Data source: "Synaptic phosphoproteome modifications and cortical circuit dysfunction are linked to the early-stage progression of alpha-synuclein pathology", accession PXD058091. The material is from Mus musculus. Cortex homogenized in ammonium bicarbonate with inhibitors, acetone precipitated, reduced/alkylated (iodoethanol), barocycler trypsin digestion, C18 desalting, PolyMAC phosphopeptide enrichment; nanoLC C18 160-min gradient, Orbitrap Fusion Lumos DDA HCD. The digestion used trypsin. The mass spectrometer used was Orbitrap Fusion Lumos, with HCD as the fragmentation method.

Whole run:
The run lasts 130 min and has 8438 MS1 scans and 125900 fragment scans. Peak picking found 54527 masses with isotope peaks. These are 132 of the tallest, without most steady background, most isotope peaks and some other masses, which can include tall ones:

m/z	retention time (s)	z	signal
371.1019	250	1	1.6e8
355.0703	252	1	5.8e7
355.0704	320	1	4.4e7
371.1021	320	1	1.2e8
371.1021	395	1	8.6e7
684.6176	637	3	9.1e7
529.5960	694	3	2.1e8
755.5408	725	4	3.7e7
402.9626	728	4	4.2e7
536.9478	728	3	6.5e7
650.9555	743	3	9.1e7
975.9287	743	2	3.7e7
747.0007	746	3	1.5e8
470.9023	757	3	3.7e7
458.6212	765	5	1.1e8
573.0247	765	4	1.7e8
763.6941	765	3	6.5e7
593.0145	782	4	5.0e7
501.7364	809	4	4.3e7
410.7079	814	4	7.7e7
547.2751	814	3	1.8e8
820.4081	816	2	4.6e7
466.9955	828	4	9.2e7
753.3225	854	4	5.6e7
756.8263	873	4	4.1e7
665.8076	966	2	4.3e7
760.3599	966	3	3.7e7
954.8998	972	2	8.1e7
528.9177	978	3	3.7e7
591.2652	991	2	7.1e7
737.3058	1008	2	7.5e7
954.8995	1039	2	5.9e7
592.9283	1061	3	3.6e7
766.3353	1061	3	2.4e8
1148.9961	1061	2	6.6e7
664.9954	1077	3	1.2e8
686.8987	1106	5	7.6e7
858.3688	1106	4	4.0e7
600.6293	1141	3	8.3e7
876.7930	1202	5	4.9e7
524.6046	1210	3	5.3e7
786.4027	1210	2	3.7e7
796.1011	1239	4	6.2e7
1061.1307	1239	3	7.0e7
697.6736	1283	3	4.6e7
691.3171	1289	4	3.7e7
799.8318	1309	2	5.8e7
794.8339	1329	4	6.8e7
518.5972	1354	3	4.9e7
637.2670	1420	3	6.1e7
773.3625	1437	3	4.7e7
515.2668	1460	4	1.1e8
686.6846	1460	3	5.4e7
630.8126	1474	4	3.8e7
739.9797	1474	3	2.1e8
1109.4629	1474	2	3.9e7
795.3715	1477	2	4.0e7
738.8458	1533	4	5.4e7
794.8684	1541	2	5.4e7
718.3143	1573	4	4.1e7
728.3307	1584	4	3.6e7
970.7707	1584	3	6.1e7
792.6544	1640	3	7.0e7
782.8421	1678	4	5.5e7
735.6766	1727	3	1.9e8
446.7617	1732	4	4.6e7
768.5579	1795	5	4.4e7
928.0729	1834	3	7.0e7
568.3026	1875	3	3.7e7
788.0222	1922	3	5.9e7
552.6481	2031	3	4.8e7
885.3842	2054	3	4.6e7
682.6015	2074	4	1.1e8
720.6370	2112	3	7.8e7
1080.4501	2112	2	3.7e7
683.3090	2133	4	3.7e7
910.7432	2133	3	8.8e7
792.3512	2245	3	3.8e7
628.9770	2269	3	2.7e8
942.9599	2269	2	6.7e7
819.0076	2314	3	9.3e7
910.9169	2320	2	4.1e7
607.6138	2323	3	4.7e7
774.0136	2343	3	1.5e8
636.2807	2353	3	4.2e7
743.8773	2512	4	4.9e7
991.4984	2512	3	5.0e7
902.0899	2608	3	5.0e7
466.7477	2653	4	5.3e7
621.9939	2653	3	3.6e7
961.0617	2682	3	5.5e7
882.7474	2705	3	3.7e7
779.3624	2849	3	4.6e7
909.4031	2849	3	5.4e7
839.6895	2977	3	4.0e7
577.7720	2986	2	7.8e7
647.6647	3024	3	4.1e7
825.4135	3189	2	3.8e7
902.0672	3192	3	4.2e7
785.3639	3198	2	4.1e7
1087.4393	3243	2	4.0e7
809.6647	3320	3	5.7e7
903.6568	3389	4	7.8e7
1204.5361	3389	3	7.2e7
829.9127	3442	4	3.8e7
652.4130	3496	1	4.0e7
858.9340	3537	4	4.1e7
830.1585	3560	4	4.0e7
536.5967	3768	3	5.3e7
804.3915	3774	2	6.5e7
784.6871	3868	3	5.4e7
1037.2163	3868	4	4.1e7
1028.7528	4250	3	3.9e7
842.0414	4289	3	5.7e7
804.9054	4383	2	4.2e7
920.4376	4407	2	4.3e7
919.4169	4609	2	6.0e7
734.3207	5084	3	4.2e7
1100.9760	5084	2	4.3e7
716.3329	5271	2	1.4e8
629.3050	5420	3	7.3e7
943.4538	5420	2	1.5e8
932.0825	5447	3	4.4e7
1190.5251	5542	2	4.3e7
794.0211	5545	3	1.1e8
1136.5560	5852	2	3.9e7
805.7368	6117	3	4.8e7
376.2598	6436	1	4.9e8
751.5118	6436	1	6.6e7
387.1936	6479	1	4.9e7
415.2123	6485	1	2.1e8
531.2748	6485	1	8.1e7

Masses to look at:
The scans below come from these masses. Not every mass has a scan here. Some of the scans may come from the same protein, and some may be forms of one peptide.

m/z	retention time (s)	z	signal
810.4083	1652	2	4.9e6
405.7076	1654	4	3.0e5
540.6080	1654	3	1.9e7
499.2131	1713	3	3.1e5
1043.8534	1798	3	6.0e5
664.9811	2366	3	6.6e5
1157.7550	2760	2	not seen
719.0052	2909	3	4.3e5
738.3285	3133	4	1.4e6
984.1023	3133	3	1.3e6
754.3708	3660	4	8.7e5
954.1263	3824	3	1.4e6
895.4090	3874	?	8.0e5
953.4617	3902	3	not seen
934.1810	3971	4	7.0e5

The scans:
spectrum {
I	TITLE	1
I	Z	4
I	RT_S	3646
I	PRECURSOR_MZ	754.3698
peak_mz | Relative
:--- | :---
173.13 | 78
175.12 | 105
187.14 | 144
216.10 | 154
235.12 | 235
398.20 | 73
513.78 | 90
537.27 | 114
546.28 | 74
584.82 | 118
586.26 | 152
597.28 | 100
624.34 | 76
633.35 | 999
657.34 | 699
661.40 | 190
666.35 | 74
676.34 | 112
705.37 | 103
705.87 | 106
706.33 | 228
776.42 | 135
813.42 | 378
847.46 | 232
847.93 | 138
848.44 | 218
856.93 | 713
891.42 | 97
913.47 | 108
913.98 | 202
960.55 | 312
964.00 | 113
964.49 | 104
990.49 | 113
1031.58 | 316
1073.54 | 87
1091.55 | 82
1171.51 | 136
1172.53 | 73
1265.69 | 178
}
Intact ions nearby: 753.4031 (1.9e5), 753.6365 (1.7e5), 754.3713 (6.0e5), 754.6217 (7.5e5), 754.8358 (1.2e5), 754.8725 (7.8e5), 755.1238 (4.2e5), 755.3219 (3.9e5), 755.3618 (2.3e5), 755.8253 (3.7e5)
Interpreted peaks: 175.12 -> y1, 661.40 -> y6, 776.42 -> y7, 847.46 -> y8, 960.55 -> y9, 1031.58 -> y10, 584.82 -> y11++, 1265.69 -> y12, 633.35 -> y12++, 813.42 -> y16++, 856.93 -> y17++, 913.47 -> y18++, 964.00 -> y19++, 216.10 -> b2, 624.34 -> y12-H2O++, 847.93 -> y17-H2O++, 398.20 -> b4-H3PO4, 891.42 -> b9-H3PO4, 990.49 -> b10-H3PO4, 1091.55 -> b11-H3PO4, 1171.51 -> b11-H2O, 546.28 -> b11-H3PO4++, 586.26 -> b11-H2O++, 235.12 -> PH internal, 913.98 -> y18++ 13C
Hits:
- SQS[Phospho]LPHSATVTLSGTSDPHALADSALSKR | 0.65
- SQSLPHS[Phospho]ATVTLSGTSDPHALADSALSKR | 0.20
- SQSLPHSAT[Phospho]VTLSGTSDPHALADSALSKR | 0.10
Positional isomers that this scan does not fully resolve.
Protein: TBC1 domain family member 22A (Tbc1d22a, Q8R5A6)

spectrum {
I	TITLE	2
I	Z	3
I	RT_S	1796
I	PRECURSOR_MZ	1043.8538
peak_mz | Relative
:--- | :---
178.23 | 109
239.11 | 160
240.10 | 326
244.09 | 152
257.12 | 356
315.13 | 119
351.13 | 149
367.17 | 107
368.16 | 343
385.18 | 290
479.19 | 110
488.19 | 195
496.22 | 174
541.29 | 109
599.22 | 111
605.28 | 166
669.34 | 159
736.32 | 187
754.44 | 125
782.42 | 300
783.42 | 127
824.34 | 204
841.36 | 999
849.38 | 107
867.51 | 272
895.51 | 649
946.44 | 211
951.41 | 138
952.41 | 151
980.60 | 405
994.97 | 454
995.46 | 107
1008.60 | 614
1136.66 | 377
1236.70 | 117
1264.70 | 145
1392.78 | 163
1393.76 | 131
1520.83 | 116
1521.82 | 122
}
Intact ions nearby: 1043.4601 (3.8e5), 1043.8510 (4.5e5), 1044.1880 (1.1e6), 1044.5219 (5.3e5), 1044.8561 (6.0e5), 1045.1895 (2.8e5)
Interpreted peaks: 488.19 -> y4, 841.36 -> y7, 541.29 -> b4, 669.34 -> b5, 782.42 -> b6, 895.51 -> b7, 1008.60 -> b8, 1136.66 -> b9, 1392.78 -> b11, 1520.83 -> b12, 599.22 -> y5-NH3, 824.34 -> y7-NH3, 951.41 -> y8-H2O, 952.41 -> y8-NH3, 867.51 -> a7, 980.60 -> a8, 257.12 -> QQ internal, 385.18 -> QQQ internal, 605.28 -> PQQNH internal, 736.32 -> PQQNHM internal
Hits:
- RQQQQLLIQQQQQQQQQQPQQNHMS | 0.90
Protein: Protein lin-7 homolog A (Lin7a, Q8JZS0)

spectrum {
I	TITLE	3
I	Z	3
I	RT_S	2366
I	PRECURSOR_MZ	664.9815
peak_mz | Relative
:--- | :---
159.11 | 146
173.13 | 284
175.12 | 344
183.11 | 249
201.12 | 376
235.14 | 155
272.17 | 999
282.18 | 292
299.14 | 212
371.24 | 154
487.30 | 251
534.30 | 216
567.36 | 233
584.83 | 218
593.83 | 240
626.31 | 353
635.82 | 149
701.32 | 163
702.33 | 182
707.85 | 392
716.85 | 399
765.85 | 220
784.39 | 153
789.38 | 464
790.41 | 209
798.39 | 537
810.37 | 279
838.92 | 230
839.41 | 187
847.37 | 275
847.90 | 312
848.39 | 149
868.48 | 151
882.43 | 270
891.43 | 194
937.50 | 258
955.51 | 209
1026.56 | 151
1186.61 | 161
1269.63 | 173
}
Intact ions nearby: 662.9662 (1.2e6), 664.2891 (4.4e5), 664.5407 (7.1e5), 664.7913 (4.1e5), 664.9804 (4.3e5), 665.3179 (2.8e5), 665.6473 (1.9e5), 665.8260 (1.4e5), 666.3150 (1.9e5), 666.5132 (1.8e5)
Interpreted peaks: 175.12 -> y1, 272.17 -> y2, 371.24 -> y3, 534.30 -> y4, 765.85 -> y12++, 847.37 -> y13++, 201.12 -> b2, 626.31 -> b5, 868.48 -> y7-H3PO4, 955.51 -> y8-H3PO4, 1269.63 -> y11-H3PO4, 716.85 -> y12-H3PO4++, 798.39 -> y13-H3PO4++, 891.43 -> y15-H3PO4++, 183.11 -> b2-H2O, 282.18 -> b3-H2O, 173.13 -> a2
Hits:
- ISVYYNEASS[Phospho]HKYVPR | 0.90
- ISVYYNEAS[Phospho]SHKYVPR | 0.05
Positional isomers that this scan does not fully resolve.
Protein: Tubulin beta-3 chain (Tubb3, Q9ERD7)

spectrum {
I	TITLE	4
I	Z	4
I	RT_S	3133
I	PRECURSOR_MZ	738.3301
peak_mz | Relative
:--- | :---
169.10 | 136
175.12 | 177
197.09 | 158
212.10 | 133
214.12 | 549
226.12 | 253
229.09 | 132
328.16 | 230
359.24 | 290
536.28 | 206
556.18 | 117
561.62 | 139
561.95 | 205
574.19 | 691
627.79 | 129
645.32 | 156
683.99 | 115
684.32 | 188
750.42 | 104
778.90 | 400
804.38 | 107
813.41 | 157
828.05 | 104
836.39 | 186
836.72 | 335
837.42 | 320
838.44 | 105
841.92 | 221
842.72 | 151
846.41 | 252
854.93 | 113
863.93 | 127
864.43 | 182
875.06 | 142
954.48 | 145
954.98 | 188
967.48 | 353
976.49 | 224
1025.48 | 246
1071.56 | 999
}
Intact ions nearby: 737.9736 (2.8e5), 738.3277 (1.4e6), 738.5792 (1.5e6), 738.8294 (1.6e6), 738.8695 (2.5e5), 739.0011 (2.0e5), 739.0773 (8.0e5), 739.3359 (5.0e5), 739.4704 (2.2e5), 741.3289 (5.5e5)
Interpreted peaks: 175.12 -> y1, 359.24 -> y3, 750.42 -> y6, 1071.56 -> y9, 536.28 -> y9++, 778.90 -> y13++, 1025.48 -> y17++, 683.99 -> y17+++, 875.06 -> y23+++, 214.12 -> b2, 328.16 -> b3, 813.41 -> y14-H3PO4++, 863.93 -> y15-H3PO4++, 976.49 -> y17-H3PO4++, 197.09 -> b2-NH3, 212.10 -> NP internal, 226.12 -> PQ internal, 229.09 -> NN internal, 574.19 -> PGGC[Carbamidomethyl]SD internal, 684.32 -> y17+++ 13C, 864.43 -> y15-H3PO4++ 13C
Hits:
- VNNPGGC[Carbamidomethyl]SDPQTS[Phospho]PEMKPHSYLDAIR | 0.90
Protein: E3 ubiquitin-protein ligase makorin-2 (Mkrn2, Q9ERV1)

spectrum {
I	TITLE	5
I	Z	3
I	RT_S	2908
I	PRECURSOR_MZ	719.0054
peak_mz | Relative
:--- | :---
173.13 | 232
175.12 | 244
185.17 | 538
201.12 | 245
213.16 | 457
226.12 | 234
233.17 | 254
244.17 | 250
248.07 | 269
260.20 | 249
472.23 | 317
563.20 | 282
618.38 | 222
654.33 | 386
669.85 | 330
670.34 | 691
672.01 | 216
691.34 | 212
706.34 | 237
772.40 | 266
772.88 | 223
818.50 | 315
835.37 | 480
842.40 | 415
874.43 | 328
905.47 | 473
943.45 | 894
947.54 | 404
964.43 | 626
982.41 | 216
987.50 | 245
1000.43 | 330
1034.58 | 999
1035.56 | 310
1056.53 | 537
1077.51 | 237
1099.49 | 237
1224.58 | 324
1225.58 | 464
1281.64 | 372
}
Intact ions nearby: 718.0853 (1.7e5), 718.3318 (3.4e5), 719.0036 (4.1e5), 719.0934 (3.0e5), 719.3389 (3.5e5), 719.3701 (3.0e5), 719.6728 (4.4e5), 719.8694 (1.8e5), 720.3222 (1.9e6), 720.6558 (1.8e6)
Interpreted peaks: 654.33 -> y6, 842.40 -> y8, 943.45 -> y9, 472.23 -> y9++, 1056.53 -> y10, 772.40 -> y15++, 1000.43 -> b9, 1099.49 -> b10, 201.12 -> y2-NH3, 982.41 -> b9-H2O
Hits:
- KS[Phospho]TTNPGSFVLTGMHNGQAK | 0.50
- KSTT[Phospho]NPGSFVLTGMHNGQAK | 0.25
- KST[Phospho]TNPGSFVLTGMHNGQAK | 0.15
Positional isomers that this scan does not fully resolve.
Protein: SHC-transforming protein 3 (Shc3, Q61120)
Looks chimeric with: IVFLEESSQQEK/2 at m/z 718.87, with 213.16 -> b2, 706.34 -> y6, 905.47 -> b8, 964.43 -> y8, 1077.51 -> y9, 1224.58 -> y10

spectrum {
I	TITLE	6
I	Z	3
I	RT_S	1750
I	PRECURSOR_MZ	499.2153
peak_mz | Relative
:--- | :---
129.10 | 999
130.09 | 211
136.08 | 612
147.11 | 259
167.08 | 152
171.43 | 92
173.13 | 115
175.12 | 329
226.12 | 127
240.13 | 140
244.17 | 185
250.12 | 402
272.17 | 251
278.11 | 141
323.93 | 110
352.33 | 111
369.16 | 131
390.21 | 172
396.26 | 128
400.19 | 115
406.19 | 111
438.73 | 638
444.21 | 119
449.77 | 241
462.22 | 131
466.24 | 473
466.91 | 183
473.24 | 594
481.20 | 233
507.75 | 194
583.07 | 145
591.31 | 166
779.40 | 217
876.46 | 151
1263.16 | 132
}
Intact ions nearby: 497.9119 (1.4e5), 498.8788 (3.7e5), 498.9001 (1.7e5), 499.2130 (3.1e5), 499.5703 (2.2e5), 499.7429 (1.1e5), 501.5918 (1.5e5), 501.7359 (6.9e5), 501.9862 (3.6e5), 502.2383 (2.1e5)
Interpreted peaks: 175.12 -> y1, 272.17 -> y2, 779.40 -> y6, 390.21 -> y6++, 876.46 -> y7, 438.73 -> y7++, 278.11 -> b2, 473.24 -> y8-H3PO4++, 250.12 -> a2, 136.08 -> imm Y
Hits:
- NYSSS[Phospho]PPC[Carbamidomethyl]HLPR picked at isotope +1 | 0.70
Protein: Transcriptional repressor NF-X1 (Nfx1, B1AY10), if the peptide is right

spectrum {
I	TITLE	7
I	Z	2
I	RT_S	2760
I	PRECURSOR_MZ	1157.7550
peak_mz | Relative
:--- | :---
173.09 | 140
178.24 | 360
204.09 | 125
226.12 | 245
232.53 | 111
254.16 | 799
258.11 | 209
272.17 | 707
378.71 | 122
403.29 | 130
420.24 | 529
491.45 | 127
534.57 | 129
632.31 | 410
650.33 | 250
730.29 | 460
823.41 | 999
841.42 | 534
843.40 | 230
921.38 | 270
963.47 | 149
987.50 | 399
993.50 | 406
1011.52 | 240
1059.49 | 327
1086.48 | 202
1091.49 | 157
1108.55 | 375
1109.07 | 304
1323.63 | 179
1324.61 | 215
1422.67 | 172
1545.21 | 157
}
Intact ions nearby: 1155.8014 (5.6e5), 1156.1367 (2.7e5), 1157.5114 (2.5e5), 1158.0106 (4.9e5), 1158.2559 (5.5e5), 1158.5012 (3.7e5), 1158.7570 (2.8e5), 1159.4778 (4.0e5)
Interpreted peaks: -
Hits: unidentified

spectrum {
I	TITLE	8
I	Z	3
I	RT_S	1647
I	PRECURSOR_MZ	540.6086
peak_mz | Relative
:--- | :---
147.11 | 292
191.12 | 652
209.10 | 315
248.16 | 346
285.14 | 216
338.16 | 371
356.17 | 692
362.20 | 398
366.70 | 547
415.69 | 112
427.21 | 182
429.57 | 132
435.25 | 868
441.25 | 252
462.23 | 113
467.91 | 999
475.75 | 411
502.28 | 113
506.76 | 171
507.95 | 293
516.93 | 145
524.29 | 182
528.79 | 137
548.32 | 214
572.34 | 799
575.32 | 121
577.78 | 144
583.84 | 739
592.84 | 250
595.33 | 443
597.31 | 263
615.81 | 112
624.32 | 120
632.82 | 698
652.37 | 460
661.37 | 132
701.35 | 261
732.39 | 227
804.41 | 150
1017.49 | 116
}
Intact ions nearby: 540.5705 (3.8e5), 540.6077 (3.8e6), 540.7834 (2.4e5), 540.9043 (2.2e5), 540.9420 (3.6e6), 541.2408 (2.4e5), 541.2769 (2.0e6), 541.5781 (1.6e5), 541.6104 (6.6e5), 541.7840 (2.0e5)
Interpreted peaks: 147.11 -> y1, 248.16 -> y2, 362.20 -> y3, 572.34 -> y5, 597.31 -> y10++, 632.82 -> y11++, 701.35 -> y12++, 467.91 -> y12+++, 516.93 -> y13+++, 356.17 -> b3, 427.21 -> b4, 548.32 -> y10-H3PO4++, 583.84 -> y11-H3PO4++, 652.37 -> y12-H3PO4++, 338.16 -> b3-H2O, 475.75 -> b9-H3PO4++, 191.12 -> a2, 507.95 -> prec-H3PO4+++, 209.10 -> HA internal, 285.14 -> FH internal
Hits:
- AFHAALRNS[Phospho]PINTK | 0.99
Protein: Actin-related protein 2/3 complex subunit 5-like protein (Arpc5l, Q9D898)

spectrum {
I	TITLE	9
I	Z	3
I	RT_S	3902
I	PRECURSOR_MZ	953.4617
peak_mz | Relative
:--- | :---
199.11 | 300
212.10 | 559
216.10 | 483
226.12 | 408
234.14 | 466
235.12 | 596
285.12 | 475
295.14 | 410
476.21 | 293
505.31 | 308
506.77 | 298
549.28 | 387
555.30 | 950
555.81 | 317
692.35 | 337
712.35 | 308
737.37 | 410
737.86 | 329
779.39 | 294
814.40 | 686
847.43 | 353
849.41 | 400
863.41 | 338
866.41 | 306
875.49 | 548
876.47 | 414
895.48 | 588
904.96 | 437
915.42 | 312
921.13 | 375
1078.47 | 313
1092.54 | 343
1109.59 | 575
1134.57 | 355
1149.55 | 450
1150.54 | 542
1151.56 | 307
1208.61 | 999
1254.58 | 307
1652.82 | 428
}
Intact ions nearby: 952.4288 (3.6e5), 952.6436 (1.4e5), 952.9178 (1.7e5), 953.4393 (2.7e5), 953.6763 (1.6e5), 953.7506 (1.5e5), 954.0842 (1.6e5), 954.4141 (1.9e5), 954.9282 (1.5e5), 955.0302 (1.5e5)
Interpreted peaks: 234.14 -> y2, 505.31 -> y5, 875.49 -> y9, 506.77 -> y10++, 1109.59 -> y11, 555.30 -> y11++, 216.10 -> b2, 737.37 -> b7, 866.41 -> y17-H2O++, 285.12 -> b3-H2O, 1092.54 -> b11-NH3
Hits:
- SQSLPHSATVTLS[Phospho]GTSDPHALADSALSK | 0.25
- SQS[Phospho]LPHSATVTLSGTSDPHALADSALSK | 0.20
- SQSLPHSATVTLSGTS[Phospho]DPHALADSALSK | 0.15
- SQSLPHSATVTLSGT[Phospho]SDPHALADSALSK | 0.10
Positional isomers that this scan does not fully resolve.
Protein: TBC1 domain family member 22A (Tbc1d22a, Q8R5A6), if the peptide is right

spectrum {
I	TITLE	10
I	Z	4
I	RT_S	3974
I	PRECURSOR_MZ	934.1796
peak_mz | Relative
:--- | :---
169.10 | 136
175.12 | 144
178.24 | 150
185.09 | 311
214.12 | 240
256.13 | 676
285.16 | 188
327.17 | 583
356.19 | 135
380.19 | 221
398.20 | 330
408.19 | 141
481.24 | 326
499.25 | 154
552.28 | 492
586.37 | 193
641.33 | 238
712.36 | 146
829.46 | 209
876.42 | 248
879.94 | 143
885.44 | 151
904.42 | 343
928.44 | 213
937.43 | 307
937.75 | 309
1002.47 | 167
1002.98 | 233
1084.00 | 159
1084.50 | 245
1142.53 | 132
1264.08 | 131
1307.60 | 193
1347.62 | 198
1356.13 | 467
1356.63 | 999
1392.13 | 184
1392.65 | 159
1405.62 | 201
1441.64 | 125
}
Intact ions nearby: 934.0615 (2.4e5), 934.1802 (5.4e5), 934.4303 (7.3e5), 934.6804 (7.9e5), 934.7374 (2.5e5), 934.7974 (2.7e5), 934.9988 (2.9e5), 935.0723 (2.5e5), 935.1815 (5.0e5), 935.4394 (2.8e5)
Interpreted peaks: 175.12 -> y1, 586.37 -> y5, 829.46 -> y7, 185.09 -> b2, 256.13 -> b3, 327.17 -> b4, 398.20 -> b5, 499.25 -> b6, 641.33 -> b8, 712.36 -> b9, 1142.53 -> y10-H3PO4, 1264.08 -> y24-H3PO4++, 1307.60 -> y25-H3PO4++, 1356.13 -> y26-H3PO4++, 380.19 -> b5-H2O, 481.24 -> b6-H2O, 552.28 -> b7-H2O, 169.10 -> AP internal, 214.12 -> AAA internal, 285.16 -> AAAA internal, 1356.63 -> y26-H3PO4++ 13C
Hits:
- [Acetyl]-AAAAATAAAAAAPSGGGGGGEEERLEEKS[Phospho]EDQDLQGLR | 0.85
- [Acetyl]-AAAAATAAAAAAPS[Phospho]GGGGGGEEERLEEKSEDQDLQGLR | 0.05
Positional isomers that this scan does not fully resolve.
Protein: Isoform B of Methyl-CpG-binding protein 2 (Mecp2, Q9Z2D6-2) (or a close relative)

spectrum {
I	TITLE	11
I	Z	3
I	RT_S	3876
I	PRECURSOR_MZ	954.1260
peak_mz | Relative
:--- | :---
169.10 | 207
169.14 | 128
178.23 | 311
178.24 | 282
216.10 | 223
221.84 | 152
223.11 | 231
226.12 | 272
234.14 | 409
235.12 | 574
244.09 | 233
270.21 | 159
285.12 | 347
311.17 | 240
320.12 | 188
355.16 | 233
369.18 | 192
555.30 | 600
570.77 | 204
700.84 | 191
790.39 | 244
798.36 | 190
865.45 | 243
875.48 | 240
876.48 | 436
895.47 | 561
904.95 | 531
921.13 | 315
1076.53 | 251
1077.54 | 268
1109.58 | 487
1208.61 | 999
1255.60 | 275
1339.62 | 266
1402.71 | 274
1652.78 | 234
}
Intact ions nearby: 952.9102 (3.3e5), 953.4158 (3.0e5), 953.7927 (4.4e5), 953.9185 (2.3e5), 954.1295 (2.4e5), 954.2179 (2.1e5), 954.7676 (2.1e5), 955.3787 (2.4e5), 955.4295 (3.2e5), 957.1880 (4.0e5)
Interpreted peaks: 234.14 -> y2, 875.48 -> y9, 1109.58 -> y11, 555.30 -> y11++, 216.10 -> b2, 1652.78 -> y17-NH3, 285.12 -> b3-H3PO4, 790.39 -> b8-H3PO4, 876.48 -> y9 13C
Hits:
- SQS[Phospho]LPHSATVTLSGTSDPHALADSALSK picked at isotope +2 | 0.20
- SQSLPHSATVTLS[Phospho]GTSDPHALADSALSK picked at isotope +2 | 0.10
- SQSLPHS[Phospho]ATVTLSGTSDPHALADSALSK picked at isotope +2 | 0.05
- SQSLPHSAT[Phospho]VTLSGTSDPHALADSALSK picked at isotope +2 | 0.05
Positional isomers that this scan does not fully resolve.
Protein: TBC1 domain family member 22A (Tbc1d22a, Q8R5A6), if the peptide is right

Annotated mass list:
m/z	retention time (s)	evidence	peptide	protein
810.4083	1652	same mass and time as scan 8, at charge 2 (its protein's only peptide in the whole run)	AFHAALRNS[Phospho]PINTK	Arpc5l (rests on one peptide)
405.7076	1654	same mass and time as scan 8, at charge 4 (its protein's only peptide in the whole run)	AFHAALRNS[Phospho]PINTK	Arpc5l (rests on one peptide)
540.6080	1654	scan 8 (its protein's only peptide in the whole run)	AFHAALRNS[Phospho]PINTK	Arpc5l (rests on one peptide)
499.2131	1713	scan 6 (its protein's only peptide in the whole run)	NYSSS[Phospho]PPC[Carbamidomethyl]HLPR picked at isotope +1 (uncertain)	Nfx1, if the peptide is right (rests on one peptide)
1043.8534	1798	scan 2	RQQQQLLIQQQQQQQQQQPQQNHMS	Lin7a
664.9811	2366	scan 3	ISVYYNEASS[Phospho]HKYVPR (site uncertain)	Tubb3
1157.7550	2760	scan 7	not assigned	-
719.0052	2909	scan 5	KS[Phospho]TTNPGSFVLTGMHNGQAK (site uncertain)	Shc3
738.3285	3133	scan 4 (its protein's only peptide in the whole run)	VNNPGGC[Carbamidomethyl]SDPQTS[Phospho]PEMKPHSYLDAIR	Mkrn2 (rests on one peptide)
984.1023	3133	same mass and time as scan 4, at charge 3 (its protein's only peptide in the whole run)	VNNPGGC[Carbamidomethyl]SDPQTS[Phospho]PEMKPHSYLDAIR	Mkrn2 (rests on one peptide)
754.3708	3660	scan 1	SQS[Phospho]LPHSATVTLSGTSDPHALADSALSKR (site uncertain)	Tbc1d22a
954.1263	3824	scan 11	SQS[Phospho]LPHSATVTLSGTSDPHALADSALSK picked at isotope +2 (only a guess)	Tbc1d22a, if the peptide is right
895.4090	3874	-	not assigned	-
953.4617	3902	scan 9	SQSLPHSATVTLS[Phospho]GTSDPHALADSALSK (only a guess)	Tbc1d22a, if the peptide is right
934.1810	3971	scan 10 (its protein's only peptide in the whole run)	[Acetyl]-AAAAATAAAAAAPSGGGGGGEEERLEEKS[Phospho]EDQDLQGLR (site uncertain)	Mecp2 (or a close relative) (rests on one peptide)